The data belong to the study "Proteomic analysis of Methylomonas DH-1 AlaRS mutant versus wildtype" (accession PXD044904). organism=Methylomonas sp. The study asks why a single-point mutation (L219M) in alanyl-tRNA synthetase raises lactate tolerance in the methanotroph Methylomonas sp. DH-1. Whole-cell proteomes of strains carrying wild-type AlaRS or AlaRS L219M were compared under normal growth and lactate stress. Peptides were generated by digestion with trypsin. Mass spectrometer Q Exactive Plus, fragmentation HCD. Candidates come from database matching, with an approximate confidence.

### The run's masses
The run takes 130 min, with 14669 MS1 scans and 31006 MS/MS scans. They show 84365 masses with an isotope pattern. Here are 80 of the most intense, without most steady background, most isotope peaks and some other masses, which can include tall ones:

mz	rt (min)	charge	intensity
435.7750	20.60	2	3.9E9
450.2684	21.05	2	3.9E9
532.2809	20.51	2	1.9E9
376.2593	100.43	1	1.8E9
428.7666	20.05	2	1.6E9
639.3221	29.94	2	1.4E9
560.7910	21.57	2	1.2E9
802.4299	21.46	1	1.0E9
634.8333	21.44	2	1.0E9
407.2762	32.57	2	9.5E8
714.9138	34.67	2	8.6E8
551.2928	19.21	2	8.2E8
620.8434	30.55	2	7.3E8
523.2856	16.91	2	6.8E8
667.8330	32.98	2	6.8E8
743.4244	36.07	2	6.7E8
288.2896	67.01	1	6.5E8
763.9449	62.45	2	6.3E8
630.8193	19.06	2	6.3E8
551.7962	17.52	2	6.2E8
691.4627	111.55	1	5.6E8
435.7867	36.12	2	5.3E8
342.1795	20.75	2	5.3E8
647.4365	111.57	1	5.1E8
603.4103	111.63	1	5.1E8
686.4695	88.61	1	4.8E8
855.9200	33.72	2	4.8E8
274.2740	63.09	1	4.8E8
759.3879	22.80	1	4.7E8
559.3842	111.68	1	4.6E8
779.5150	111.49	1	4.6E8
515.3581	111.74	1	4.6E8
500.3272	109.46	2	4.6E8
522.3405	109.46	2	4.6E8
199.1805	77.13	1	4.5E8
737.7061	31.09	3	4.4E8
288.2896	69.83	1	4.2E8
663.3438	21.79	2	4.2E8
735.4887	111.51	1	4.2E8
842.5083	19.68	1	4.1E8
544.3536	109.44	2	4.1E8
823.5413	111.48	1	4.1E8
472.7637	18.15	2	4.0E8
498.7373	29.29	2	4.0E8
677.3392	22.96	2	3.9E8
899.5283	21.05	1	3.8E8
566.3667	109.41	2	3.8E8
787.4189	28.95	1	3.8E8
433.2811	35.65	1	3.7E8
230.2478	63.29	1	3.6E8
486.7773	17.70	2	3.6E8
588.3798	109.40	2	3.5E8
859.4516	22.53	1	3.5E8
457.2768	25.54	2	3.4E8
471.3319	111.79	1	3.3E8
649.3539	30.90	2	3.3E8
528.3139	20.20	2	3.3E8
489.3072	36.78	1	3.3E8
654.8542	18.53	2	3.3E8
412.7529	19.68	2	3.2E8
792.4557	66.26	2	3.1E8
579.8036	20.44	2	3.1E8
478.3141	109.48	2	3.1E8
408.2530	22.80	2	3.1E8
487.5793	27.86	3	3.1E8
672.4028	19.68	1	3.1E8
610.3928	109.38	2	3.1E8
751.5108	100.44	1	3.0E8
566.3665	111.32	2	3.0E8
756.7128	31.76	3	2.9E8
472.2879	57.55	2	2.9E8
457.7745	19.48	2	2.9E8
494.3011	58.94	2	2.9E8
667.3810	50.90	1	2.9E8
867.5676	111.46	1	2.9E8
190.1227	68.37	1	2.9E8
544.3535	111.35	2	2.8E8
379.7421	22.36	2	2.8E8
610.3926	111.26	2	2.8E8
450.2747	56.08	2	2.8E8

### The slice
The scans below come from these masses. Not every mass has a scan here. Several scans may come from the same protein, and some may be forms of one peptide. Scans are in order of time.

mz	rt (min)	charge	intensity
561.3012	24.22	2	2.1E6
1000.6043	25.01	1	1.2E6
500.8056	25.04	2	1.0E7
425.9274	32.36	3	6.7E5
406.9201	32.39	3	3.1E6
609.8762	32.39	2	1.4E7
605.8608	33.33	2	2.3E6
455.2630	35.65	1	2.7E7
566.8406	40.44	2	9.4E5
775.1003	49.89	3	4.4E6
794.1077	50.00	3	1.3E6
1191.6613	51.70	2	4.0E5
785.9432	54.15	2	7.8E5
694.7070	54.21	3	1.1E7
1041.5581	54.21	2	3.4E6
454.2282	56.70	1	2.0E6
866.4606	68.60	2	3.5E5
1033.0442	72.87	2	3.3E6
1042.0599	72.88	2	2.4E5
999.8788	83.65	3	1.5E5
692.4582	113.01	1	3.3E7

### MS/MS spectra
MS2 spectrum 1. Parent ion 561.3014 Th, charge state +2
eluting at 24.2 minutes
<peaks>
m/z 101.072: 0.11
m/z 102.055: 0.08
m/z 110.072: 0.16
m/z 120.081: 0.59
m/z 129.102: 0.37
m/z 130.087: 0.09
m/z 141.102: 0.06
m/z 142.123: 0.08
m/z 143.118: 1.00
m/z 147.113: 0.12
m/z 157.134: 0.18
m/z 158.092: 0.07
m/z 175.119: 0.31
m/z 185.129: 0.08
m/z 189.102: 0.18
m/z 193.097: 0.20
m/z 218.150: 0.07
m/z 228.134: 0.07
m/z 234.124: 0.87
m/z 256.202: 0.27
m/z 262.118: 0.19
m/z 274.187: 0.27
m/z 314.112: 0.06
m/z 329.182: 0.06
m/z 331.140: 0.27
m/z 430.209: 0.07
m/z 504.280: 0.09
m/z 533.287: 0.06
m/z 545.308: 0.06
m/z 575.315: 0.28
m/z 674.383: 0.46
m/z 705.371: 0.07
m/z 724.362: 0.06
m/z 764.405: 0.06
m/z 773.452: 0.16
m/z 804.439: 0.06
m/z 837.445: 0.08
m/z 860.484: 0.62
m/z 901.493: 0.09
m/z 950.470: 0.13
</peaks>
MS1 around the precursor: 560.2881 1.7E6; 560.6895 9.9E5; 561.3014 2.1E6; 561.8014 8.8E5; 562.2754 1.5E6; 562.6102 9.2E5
Annotation: 175.119: y1 | 274.187: y2 | 504.280: y4 | 575.315: y5 | 674.383: y6 | 773.452: y7 | 860.484: y8 | 262.118: b2 | 158.092: y1-NH3 | 329.182: y6-NH3 2+ | 331.140: b3-H2O | 430.209: b4-H2O | 234.124: a2 | 102.055: imm. E | 120.081: imm. F
Candidate: (cam)-GFSVVATEVR
Est. probability: 65%
Protein: Chemotaxis protein (A1507_10220, A0A177NJD9, Methylomonas koyamae), if the peptide is right

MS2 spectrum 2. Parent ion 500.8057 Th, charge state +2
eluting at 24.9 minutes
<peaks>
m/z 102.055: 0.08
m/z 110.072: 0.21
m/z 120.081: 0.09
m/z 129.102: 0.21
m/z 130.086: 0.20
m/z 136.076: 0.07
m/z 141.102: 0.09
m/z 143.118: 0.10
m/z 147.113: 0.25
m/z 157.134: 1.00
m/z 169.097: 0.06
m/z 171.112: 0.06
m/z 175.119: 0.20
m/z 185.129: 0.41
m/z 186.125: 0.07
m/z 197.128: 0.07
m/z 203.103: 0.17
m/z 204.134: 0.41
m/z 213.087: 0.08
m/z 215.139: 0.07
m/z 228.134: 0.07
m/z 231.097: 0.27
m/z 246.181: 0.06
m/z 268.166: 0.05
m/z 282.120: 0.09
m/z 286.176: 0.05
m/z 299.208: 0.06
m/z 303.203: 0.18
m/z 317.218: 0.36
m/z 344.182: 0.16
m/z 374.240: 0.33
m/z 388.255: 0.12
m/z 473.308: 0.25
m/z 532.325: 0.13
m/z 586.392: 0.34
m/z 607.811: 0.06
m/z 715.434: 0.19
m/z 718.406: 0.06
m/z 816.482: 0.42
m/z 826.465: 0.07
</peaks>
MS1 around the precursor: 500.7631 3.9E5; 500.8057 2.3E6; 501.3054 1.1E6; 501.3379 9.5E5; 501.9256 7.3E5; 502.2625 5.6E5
Annotation: 147.113: y1 | 246.181: y2 | 303.203: y3 | 374.240: y4 | 473.308: y5 | 586.392: y6 | 715.434: y7 | 816.482: y8 | 185.129: b2 | 286.176: b3 | 129.102: y1-H2O | 130.086: y1-NH3 | 268.166: b3-H2O | 157.134: a2 | 143.118: internal VA-CO | 171.112: internal VA | 197.128: internal LT-H2O | 203.103: internal TE-CO | 213.087: internal TE-H2O | 215.139: internal LT | 228.134: internal VAG | 231.097: internal TE | 344.182: internal LTE | 102.055: imm. E
Candidate: ALTEIVAGVK
Est. probability: 99%
Protein: Chemotaxis protein (A1507_10220, A0A177NJD9, Methylomonas koyamae)

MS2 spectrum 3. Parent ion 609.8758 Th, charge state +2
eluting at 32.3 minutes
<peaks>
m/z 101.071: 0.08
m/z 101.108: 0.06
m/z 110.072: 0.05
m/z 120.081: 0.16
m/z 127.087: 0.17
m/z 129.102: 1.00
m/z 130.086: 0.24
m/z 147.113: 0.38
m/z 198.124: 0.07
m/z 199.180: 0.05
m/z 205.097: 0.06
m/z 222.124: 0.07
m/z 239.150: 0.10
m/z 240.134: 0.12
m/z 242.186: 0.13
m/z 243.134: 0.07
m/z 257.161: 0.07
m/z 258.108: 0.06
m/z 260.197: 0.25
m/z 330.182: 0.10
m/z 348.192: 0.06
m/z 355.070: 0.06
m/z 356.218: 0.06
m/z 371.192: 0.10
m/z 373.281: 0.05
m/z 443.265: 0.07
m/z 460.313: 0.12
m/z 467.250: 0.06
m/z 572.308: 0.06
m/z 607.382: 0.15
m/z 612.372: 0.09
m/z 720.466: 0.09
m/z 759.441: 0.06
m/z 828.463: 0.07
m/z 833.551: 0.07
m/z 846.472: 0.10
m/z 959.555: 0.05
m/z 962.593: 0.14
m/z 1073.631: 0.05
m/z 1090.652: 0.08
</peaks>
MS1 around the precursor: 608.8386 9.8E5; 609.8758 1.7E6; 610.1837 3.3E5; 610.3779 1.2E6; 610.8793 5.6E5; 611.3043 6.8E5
Annotation: 147.113: y1 | 260.197: y2 | 373.281: y3 | 460.313: y4 | 607.382: y5 | 720.466: y6 | 833.551: y7 | 962.593: y8 | 1090.652: y9 | 257.161: b2 | 612.372: b5 | 759.441: b6 | 846.472: b7 | 959.555: b8 | 129.102: y1-H2O | 130.086: y1-NH3 | 242.186: y2-H2O | 1073.631: y9-NH3 | 239.150: b2-H2O | 240.134: b2-NH3 | 828.463: b7-H2O | 101.108: a1 | 243.134: internal EL | 258.108: internal QE | 330.182: internal IFS-H2O | 348.192: internal IFS | 356.218: internal ELI | 371.192: internal QEL | 101.071: imm. Q | 120.081: imm. F
Candidate: KQELIFSILK
Est. probability: 99%
Protein: Transcription termination factor Rho (rho, A0A177NYE6, Methylomonas koyamae)

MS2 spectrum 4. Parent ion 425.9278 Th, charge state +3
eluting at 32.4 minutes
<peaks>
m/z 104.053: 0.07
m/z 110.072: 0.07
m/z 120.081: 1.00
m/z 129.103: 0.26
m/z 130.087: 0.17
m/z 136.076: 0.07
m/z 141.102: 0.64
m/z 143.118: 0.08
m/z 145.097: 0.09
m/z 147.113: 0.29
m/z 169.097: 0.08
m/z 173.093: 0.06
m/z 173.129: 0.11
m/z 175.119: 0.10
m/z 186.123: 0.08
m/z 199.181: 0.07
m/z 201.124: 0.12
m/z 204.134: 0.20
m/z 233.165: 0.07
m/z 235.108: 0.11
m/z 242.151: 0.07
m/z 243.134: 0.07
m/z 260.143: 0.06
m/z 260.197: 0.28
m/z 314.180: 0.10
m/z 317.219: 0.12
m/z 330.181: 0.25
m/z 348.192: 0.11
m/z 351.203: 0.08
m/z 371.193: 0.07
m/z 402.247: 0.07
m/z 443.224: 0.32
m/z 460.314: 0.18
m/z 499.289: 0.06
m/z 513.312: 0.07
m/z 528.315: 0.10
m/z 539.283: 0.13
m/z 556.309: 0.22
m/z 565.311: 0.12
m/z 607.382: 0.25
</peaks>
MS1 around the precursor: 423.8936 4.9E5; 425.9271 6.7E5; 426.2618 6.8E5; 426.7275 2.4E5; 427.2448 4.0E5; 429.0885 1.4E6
Against scan 3, this peptide measures about 57.02 Da heavier. The peaks in common include that scan's y1, y2, y4 and y5. Shifted by that mass: scan 3's b2 to 314.180.
Annotation: 147.113: y1 | 260.197: y2 | 460.314: y4 | 607.382: y5 | 186.123: b1 | 314.180: b2 | 443.224: b3 | 556.309: b4 | 129.103: y1-H2O | 130.087: y1-NH3 | 539.283: b4-NH3 | 528.315: a4 | 173.129: internal SI-CO | 201.124: internal SI | 235.108: internal FS | 243.134: internal EL | 330.181: internal IFS-H2O | 348.192: internal IFS | 371.193: internal QEL | 120.081: imm. F
Candidate: (cam)-KQELIFSILK
Est. probability: 70%
Protein: Transcription termination factor Rho (rho, A0A177NYE6, Methylomonas koyamae), if the peptide is right

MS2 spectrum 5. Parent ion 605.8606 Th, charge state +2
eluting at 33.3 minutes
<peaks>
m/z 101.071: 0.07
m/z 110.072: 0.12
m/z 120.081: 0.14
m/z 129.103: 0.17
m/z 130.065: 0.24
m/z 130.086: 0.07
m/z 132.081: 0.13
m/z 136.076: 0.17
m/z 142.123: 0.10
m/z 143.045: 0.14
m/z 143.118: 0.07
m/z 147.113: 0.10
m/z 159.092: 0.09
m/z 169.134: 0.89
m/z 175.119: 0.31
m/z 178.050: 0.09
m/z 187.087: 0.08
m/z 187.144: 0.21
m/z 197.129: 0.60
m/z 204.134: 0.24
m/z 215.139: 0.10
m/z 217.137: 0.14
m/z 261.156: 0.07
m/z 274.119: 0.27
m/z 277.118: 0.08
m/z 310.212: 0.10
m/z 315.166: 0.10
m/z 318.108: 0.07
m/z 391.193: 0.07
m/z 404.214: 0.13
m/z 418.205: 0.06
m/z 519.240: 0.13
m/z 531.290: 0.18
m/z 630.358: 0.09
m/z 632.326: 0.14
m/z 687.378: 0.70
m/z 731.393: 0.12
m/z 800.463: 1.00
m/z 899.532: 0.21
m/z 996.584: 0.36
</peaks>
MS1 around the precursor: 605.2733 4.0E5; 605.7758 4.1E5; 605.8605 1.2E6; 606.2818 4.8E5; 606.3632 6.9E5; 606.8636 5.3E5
Annotation: 175.119: y1 | 418.205: y3 | 531.290: y4 | 630.358: y5 | 687.378: y6 | 800.463: y7 | 899.532: y8 | 996.584: y9 | 215.139: b2 | 197.129: b2-H2O | 187.144: a2 | 310.212: internal PVL | 101.071: imm. Q
Candidate: LTPVLGVLQDR
Est. probability: 99%
Protein: Phosphogluconate dehydratase (edd, A0A177MV51, Methylomonas methanica)

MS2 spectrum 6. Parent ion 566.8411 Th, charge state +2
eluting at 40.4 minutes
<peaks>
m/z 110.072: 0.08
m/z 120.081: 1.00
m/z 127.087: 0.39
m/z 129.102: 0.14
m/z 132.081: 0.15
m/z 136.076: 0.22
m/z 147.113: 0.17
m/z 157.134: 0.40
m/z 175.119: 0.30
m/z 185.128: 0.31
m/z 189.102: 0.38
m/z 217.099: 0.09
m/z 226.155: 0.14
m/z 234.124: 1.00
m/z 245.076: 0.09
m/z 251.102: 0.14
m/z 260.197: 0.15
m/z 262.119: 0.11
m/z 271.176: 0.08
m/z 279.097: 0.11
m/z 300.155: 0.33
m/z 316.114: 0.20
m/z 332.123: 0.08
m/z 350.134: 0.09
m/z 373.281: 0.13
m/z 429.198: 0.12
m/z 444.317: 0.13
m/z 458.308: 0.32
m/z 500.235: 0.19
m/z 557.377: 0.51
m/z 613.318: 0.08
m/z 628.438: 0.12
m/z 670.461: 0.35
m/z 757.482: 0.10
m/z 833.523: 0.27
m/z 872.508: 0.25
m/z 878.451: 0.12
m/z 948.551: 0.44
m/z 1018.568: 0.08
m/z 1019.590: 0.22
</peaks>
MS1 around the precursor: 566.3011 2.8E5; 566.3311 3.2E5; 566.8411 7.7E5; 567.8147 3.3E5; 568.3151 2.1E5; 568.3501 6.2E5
Annotation: 175.119: y1 | 458.308: y4 | 557.377: y5 | 670.461: y6 | 833.523: y7 | 948.551: y8 | 1019.590: y9 | 185.128: b2 | 300.155: b3 | 271.176: y2-NH3 | 157.134: a2 | 350.134: internal ADY | 136.076: imm. Y
Candidate: LADYLVGLIR
Est. probability: 99%
Protein: Toxin (A1507_11575, A0A177NHF4, Methylomonas koyamae)

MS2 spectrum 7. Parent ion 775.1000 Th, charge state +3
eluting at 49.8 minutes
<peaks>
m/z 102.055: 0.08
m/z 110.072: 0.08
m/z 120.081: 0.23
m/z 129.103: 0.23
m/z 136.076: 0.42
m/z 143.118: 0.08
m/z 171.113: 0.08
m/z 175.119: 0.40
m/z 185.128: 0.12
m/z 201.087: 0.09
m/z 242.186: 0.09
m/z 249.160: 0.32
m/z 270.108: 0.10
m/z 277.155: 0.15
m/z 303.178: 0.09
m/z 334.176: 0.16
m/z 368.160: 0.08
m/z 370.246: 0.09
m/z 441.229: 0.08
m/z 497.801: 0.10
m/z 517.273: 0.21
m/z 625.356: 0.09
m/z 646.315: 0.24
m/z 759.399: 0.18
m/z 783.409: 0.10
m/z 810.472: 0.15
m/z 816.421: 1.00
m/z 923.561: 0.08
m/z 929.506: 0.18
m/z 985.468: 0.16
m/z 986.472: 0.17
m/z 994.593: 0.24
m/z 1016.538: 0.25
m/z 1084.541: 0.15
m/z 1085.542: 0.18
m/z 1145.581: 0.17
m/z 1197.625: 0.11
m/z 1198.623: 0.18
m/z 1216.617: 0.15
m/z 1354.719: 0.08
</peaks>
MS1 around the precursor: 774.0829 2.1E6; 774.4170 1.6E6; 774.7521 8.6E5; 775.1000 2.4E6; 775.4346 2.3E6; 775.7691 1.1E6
Annotation: 175.119: y1 | 517.273: y4 | 646.315: y5 | 759.399: y6 | 816.421: y7 | 929.506: y8 | 1016.538: y9 | 1145.581: y10 | 1216.617: y11 | 242.186: b2 | 370.246: b3 | 810.472: b7 | 923.561: b8 | 994.593: b9 | 497.801: b9 2+ | 143.118: internal LG-CO | 171.113: internal LG | 185.128: internal IA | 201.087: internal AE | 625.356: internal PTEIIA | 102.055: imm. E
Candidate: LKQPTEIIAIAESLGLENIDR
Est. probability: 99%
Protein: Transcription termination factor Rho (rho, A0A177NYE6, Methylomonas koyamae)

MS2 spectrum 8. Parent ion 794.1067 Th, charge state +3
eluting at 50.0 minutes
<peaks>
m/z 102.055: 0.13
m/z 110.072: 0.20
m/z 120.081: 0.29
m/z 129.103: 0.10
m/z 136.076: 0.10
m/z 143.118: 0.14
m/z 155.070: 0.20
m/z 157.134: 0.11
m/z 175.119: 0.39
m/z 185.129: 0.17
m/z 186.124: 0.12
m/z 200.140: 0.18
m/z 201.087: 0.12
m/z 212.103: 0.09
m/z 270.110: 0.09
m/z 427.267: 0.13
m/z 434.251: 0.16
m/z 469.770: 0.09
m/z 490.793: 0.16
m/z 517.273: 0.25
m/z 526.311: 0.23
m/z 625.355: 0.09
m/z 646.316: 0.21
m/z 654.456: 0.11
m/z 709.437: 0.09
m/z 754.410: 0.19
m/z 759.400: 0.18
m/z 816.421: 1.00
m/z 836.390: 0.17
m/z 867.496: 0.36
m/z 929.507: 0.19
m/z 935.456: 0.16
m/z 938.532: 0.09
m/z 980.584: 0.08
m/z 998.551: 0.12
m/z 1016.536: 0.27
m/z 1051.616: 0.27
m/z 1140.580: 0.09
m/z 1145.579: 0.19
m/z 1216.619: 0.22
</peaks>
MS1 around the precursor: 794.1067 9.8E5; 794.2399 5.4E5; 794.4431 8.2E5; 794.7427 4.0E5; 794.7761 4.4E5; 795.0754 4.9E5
Compared with scan 7, the neutral mass is about 57.02 Da heavier. Shared peaks include scan 7's y4, y5, y6, y7, y8, y9, y10 and y11. Shifted by that mass, divided by the ion's charge: scan 7's b3 to 427.267, b7 to 867.496, b8 to 980.584, b9 to 1051.616, b9 2+ to 526.311.
Annotation: 175.119: y1 | 517.273: y4 | 646.316: y5 | 759.400: y6 | 816.421: y7 | 929.507: y8 | 1016.536: y9 | 1145.579: y10 | 1216.619: y11 | 427.267: b3 | 754.410: b6 | 867.496: b7 | 434.251: b7 2+ | 980.584: b8 | 490.793: b8 2+ | 1051.616: b9 | 526.311: b9 2+ | 143.118: a1 | 157.134: internal IA-CO | 185.129: internal IA | 201.087: internal AE | 625.355: internal PTEIIA | 102.055: imm. E
Candidate: (cam)-LKQPTEIIAIAESLGLENIDR
Est. probability: 70%
Protein: Transcription termination factor Rho (rho, A0A177NYE6, Methylomonas koyamae), if the peptide is right

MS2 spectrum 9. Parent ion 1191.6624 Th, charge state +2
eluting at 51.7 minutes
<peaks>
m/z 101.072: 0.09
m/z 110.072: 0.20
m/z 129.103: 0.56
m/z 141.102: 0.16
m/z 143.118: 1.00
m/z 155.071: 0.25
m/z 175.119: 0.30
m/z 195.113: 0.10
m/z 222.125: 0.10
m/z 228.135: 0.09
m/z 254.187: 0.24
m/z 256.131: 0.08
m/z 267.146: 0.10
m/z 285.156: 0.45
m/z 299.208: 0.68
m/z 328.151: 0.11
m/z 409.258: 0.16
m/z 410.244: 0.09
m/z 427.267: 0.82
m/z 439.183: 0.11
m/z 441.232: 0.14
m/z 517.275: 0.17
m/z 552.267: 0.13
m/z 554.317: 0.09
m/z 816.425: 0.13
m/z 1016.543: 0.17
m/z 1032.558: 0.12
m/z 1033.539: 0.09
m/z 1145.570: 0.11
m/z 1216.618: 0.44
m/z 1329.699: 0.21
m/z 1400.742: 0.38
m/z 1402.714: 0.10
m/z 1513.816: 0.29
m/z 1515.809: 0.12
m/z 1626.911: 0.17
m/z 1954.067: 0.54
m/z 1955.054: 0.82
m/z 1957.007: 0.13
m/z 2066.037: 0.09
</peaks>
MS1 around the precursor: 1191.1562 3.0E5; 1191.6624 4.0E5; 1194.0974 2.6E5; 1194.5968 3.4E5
Annotation: 175.119: y1 | 517.275: y4 | 816.425: y7 | 1016.543: y9 | 1145.570: y10 | 1216.618: y11 | 1329.699: y12 | 1400.742: y13 | 1513.816: y14 | 1626.911: y15 | 299.208: b2 | 427.267: b3 | 409.258: b3-H2O | 410.244: b3-NH3 | 143.118: a1 | 228.135: internal QV | 101.072: imm. Q
Candidate: (cam)-LKQVTEIIAIAESLGLENIDR
Est. probability: 60%
Lower-ranked matches: LK(cam)QVTEIIAIAESLGLENIDR 10%
Protein: a variant or close relative of Transcription termination factor Rho (rho, A0A177NYE6, Methylomonas koyamae), if the peptide is right

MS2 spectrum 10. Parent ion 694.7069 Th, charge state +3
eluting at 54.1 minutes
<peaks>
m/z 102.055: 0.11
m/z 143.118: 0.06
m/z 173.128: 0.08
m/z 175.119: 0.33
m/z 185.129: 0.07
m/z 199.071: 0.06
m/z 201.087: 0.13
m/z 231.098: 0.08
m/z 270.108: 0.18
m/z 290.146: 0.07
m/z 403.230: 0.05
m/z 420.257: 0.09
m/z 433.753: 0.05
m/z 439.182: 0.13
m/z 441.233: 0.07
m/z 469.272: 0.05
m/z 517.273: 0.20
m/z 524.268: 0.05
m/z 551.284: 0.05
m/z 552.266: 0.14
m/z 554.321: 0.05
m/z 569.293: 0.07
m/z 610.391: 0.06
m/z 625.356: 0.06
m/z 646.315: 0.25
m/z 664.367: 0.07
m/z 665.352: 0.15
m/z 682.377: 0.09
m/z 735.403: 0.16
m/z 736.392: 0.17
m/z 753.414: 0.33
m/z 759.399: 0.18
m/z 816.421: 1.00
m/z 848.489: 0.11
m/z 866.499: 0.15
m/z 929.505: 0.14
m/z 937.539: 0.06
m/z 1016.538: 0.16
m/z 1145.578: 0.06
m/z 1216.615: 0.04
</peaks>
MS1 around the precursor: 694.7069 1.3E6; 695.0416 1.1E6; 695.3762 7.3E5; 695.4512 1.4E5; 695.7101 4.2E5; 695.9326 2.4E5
Relative to scan 7, this peptide measures about 241.18 Da lighter. Shared peaks include scan 7's y4, y5, y6, y7, y8, y9, y10 and y11. Shifted by that mass: scan 7's b7 to 569.293 (b5 here), b8 to 682.377 (b6 here), b9 to 753.414 (b7 here).
Annotation: 175.119: y1 | 290.146: y2 | 403.230: y3 | 517.273: y4 | 646.315: y5 | 759.399: y6 | 816.421: y7 | 929.505: y8 | 1016.538: y9 | 1145.578: y10 | 1216.615: y11 | 665.352: y12 2+ | 569.293: b5 | 682.377: b6 | 753.414: b7 | 866.499: b8 | 937.539: b9 | 439.182: b4-NH3 | 551.284: b5-H2O | 552.266: b5-NH3 | 664.367: b6-H2O | 735.403: b7-H2O | 736.392: b7-NH3 | 848.489: b8-H2O | 185.129: internal IA | 201.087: internal AE | 231.098: internal TE | 441.233: internal PTEI | 554.321: internal PTEII | 625.356: internal PTEIIA | 102.055: imm. E
Candidate: QPTEIIAIAESLGLENIDR
Est. probability: 99%
Protein: Transcription termination factor Rho (rho, A0A177NYE6, Methylomonas koyamae)

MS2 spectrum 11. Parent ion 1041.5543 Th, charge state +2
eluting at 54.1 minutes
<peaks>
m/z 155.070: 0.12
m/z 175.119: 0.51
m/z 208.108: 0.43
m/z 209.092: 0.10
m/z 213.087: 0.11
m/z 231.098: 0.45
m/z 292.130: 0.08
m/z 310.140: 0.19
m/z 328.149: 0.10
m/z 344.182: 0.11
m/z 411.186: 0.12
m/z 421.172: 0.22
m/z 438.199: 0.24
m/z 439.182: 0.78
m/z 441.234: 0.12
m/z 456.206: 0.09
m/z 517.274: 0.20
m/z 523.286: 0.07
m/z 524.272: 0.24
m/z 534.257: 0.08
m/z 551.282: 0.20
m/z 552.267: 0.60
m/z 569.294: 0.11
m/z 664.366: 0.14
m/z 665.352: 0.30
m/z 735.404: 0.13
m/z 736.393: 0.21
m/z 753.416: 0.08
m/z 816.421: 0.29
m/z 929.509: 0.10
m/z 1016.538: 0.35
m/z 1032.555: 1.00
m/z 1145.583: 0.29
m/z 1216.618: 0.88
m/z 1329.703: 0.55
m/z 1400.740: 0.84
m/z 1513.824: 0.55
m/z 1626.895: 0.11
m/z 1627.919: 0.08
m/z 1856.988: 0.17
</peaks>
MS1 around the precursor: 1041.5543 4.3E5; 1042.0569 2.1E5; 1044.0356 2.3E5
The same neutral mass as scan 10, in a different charge state and at about the same time. Shared peaks include scan 10's y1, y4, y7, y8, y9, y10, y11 and y12 2+.
Annotation: 175.119: y1 | 517.274: y4 | 816.421: y7 | 929.509: y8 | 1016.538: y9 | 1145.583: y10 | 1216.618: y11 | 1329.703: y12 | 665.352: y12 2+ | 1400.740: y13 | 1513.824: y14 | 1626.895: y15 | 1856.988: y17 | 456.206: b4 | 569.294: b5 | 753.416: b7 | 208.108: b2-H2O | 209.092: b2-NH3 | 310.140: b3-NH3 | 438.199: b4-H2O | 439.182: b4-NH3 | 551.282: b5-H2O | 552.267: b5-NH3 | 664.366: b6-H2O | 735.404: b7-H2O | 736.393: b7-NH3 | 1032.555: precursor-H2O 2+ | 213.087: internal TE-H2O | 231.098: internal TE | 328.149: internal PTE | 344.182: internal TEI | 441.234: internal PTEI
Candidate: QPTEIIAIAESLGLENIDR
Est. probability: 99%
Protein: Transcription termination factor Rho (rho, A0A177NYE6, Methylomonas koyamae)

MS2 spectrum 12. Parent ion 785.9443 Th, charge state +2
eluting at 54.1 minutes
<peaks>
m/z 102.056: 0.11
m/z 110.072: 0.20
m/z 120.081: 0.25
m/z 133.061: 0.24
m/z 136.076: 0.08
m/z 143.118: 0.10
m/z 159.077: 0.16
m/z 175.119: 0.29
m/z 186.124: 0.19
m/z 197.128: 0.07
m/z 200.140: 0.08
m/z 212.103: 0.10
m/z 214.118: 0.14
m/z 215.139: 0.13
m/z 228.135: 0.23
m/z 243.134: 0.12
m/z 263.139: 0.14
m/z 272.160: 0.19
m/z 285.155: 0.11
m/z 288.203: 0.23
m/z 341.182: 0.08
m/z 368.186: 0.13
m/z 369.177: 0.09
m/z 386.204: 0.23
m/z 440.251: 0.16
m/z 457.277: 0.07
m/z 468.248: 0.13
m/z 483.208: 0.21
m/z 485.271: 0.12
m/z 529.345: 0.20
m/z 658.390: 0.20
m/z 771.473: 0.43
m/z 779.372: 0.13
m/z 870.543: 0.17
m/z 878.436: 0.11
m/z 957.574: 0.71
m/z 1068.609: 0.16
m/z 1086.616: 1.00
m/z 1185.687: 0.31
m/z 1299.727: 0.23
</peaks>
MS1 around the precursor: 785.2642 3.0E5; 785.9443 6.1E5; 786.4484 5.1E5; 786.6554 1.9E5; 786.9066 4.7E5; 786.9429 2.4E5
Annotation: 175.119: y1 | 288.203: y2 | 529.345: y4 | 658.390: y5 | 771.473: y6 | 870.543: y7 | 957.574: y8 | 1086.616: y9 | 1185.687: y10 | 1299.727: y11 | 159.077: b2 | 272.160: b3 | 386.204: b4 | 485.271: b5 | 1068.609: y9-H2O | 369.177: b4-NH3 | 468.248: b5-NH3 | 457.277: a5 | 186.124: internal NV-CO | 200.140: internal LN-CO | 214.118: internal NV | 215.139: internal LE-CO | 228.135: internal LN | 243.134: internal LE | 285.155: internal GLN | 102.056: imm. E
Candidate: TGLNVESVLEQLIR
Est. probability: 99%
Protein: Elongation factor 4 (lepA, A0AA91I6V2, Methylomonas koyamae)

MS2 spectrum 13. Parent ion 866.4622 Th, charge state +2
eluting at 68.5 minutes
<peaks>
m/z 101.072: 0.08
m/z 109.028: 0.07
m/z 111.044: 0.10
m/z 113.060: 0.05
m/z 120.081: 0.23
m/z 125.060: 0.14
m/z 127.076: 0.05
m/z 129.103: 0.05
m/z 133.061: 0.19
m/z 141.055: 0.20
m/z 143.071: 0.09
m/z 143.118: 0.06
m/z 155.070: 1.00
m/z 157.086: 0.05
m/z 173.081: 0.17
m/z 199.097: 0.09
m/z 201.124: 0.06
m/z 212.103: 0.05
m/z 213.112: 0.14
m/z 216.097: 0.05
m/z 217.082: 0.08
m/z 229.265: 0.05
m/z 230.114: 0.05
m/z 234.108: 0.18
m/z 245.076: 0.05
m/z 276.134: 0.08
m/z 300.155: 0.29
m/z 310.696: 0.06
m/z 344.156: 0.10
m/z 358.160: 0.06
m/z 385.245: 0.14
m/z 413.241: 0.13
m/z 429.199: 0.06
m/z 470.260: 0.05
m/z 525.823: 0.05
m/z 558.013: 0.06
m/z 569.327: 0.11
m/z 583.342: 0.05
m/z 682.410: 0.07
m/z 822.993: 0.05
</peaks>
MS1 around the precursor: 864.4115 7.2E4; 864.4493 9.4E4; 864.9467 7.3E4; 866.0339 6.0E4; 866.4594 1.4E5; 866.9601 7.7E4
Annotation: 133.061: y1 | 234.108: y2 | 300.155: b3 | 413.241: b4 | 583.342: b6 | 682.410: b7 | 216.097: y2-H2O | 217.082: y2-NH3 | 344.156: y3-H2O | 385.245: a4 | 358.160: internal IDE | 429.199: internal DEIA | 101.072: imm. Q | 120.081: imm. F
Candidate: IADIIGVIDEIAFQTN
Est. probability: 90%
Protein: Chemotaxis protein (A1507_10220, A0A177NJD9, Methylomonas koyamae)

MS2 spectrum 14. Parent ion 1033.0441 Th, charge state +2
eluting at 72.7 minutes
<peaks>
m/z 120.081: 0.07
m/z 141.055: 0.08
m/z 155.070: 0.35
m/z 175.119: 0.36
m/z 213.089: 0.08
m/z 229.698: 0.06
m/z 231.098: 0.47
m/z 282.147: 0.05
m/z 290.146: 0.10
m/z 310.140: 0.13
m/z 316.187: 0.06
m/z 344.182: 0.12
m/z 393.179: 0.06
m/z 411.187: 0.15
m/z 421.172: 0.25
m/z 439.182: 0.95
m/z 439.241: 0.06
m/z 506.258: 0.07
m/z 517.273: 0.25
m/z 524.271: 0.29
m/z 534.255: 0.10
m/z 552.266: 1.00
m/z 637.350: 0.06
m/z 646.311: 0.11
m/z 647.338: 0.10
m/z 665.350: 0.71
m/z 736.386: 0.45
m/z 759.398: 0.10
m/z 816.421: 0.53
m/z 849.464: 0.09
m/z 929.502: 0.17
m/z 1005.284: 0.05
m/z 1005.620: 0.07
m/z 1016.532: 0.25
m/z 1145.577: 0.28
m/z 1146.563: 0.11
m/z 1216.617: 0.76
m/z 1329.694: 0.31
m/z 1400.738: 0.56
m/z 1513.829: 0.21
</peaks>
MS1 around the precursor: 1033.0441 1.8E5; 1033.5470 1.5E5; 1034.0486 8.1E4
Relative to scan 11, the neutral mass is about 17.02 Da lighter. The peaks in common include that scan's y7, y8, y9, y10, y11, y12, y13 and y14. Shifted by that mass: that scan's b4 to 439.182, b5 to 552.266, b7 to 736.386.
Annotation: 175.119: y1 | 290.146: y2 | 517.273: y4 | 646.311: y5 | 759.398: y6 | 816.421: y7 | 929.502: y8 | 1016.532: y9 | 1145.577: y10 | 1216.617: y11 | 1329.694: y12 | 1400.738: y13 | 1513.829: y14 | 310.140: b3 | 439.182: b4 | 552.266: b5 | 665.350: b6 | 736.386: b7 | 849.464: b8 | 421.172: b4-H2O | 534.255: b5-H2O | 647.338: b6-H2O | 282.147: a3 | 411.187: a4 | 524.271: a5 | 213.089: internal TE-H2O | 231.098: internal TE | 344.182: internal TEI
Candidate: (pyro)-QPTEIIAIAESLGLENIDR
Est. probability: 99%
Protein: Transcription termination factor Rho (rho, A0A177NYE6, Methylomonas koyamae)

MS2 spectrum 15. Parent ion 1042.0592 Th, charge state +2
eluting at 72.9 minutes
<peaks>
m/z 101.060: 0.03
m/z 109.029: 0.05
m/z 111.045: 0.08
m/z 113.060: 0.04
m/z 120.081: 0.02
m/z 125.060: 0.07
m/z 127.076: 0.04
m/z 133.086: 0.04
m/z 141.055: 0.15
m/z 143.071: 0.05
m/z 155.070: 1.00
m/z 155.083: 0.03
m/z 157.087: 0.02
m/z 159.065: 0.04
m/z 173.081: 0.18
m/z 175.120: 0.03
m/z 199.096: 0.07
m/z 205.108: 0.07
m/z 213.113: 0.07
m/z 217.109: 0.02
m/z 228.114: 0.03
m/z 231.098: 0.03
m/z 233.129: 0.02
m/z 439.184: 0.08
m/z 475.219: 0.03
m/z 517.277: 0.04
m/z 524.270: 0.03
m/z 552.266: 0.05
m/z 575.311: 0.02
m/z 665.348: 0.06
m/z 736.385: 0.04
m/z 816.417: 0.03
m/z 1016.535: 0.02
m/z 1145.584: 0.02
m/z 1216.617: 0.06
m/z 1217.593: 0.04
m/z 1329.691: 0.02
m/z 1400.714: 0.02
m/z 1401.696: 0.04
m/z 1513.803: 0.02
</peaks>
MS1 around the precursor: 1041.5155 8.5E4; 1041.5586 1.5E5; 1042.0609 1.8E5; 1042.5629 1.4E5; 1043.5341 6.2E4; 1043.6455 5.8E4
Annotation: 175.120: y1 | 517.277: y4 | 816.417: y7 | 1016.535: y9 | 1145.584: y10 | 1216.617: y11 | 1329.691: y12 | 665.348: y12 2+ | 1400.714: y13 | 1513.803: y14 | 439.184: b4-NH3 | 552.266: b5-NH3 | 736.385: b7-NH3
Candidate: QPTEIIAIAESLGLENIDR selected as M+1
Est. probability: 99%
Protein: Transcription termination factor Rho (rho, A0A177NYE6, Methylomonas koyamae)

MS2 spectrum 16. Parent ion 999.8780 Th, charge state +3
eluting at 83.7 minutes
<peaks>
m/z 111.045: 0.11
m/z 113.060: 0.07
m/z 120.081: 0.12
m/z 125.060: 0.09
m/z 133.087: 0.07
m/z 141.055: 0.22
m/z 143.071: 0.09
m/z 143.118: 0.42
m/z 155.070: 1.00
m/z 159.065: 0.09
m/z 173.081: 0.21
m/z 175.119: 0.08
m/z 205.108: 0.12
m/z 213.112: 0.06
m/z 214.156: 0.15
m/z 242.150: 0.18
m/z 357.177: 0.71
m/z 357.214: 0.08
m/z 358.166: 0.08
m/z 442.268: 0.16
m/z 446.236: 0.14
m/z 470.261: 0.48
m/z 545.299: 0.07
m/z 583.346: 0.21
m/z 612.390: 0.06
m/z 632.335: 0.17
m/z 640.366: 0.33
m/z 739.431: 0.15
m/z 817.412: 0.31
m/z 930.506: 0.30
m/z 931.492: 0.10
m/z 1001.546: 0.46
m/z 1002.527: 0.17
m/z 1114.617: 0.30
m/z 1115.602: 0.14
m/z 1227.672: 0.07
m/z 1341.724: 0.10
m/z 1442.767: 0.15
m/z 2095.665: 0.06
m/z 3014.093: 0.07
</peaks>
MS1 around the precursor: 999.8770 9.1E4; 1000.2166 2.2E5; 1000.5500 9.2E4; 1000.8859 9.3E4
Annotation: 175.119: y1 | 446.236: y4 | 545.299: y5 | 632.335: y6 | 817.412: y8 | 930.506: y9 | 1001.546: y10 | 1114.617: y11 | 1341.724: y13 | 242.150: b2 | 357.177: b3 | 470.261: b4 | 583.346: b5 | 640.366: b6 | 739.431: b7 | 143.118: a1 | 214.156: a2 | 442.268: a4 | 120.081: imm. F
Candidate: (cam)-IADIIGVIDEIAFQTNLLALNASVEAAR
Est. probability: 75%
Protein: Chemotaxis protein (A1507_10220, A0A177NJD9, Methylomonas koyamae), if the peptide is right

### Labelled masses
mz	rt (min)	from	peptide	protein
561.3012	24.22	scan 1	(cam)-GFSVVATEVR (uncertain)	Chemotaxis protein (A0A177NJD9), if the peptide is right
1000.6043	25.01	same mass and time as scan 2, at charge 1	ALTEIVAGVK	Chemotaxis protein (A0A177NJD9)
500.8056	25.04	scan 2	ALTEIVAGVK	Chemotaxis protein (A0A177NJD9)
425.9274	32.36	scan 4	(cam)-KQELIFSILK (uncertain)	rho, if the peptide is right
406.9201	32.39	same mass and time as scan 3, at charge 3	KQELIFSILK	rho
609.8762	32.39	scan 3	KQELIFSILK	rho
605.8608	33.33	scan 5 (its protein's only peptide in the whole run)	LTPVLGVLQDR	edd (rests on one peptide)
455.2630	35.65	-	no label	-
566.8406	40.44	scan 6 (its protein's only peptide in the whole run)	LADYLVGLIR	Toxin (A0A177NHF4) (rests on one peptide)
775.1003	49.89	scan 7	LKQPTEIIAIAESLGLENIDR	rho
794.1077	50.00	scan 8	(cam)-LKQPTEIIAIAESLGLENIDR (uncertain)	rho, if the peptide is right
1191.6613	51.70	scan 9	(cam)-LKQVTEIIAIAESLGLENIDR (uncertain)	a variant or close relative of rho, if the peptide is right
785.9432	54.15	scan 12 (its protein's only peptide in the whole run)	TGLNVESVLEQLIR	lepA (rests on one peptide)
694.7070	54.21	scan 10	QPTEIIAIAESLGLENIDR	rho
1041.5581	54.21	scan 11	QPTEIIAIAESLGLENIDR	rho
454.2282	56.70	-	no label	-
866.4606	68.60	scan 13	IADIIGVIDEIAFQTN	Chemotaxis protein (A0A177NJD9)
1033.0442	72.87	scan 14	(pyro)-QPTEIIAIAESLGLENIDR	rho
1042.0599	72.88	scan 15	QPTEIIAIAESLGLENIDR selected as M+1	rho
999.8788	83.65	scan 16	(cam)-IADIIGVIDEIAFQTNLLALNASVEAAR (uncertain)	Chemotaxis protein (A0A177NJD9), if the peptide is right
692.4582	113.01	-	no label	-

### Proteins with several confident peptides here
- Scans 2 and 13: 2 peptides of Chemotaxis protein (A1507_10220, A0A177NJD9, Methylomonas koyamae). These scans cover residues 574-589 and 654-663 of its 782 residues. Scans 1 and 16 may belong here too.
- Scans 3, 7, 10, 11, 14 and 15: 3 peptides of Transcription termination factor Rho (rho, A0A177NYE6, Methylomonas koyamae). These scans cover residues 8-28 and 31-40 of its 418 residues. Scans 4, 8 and 9 may belong here too.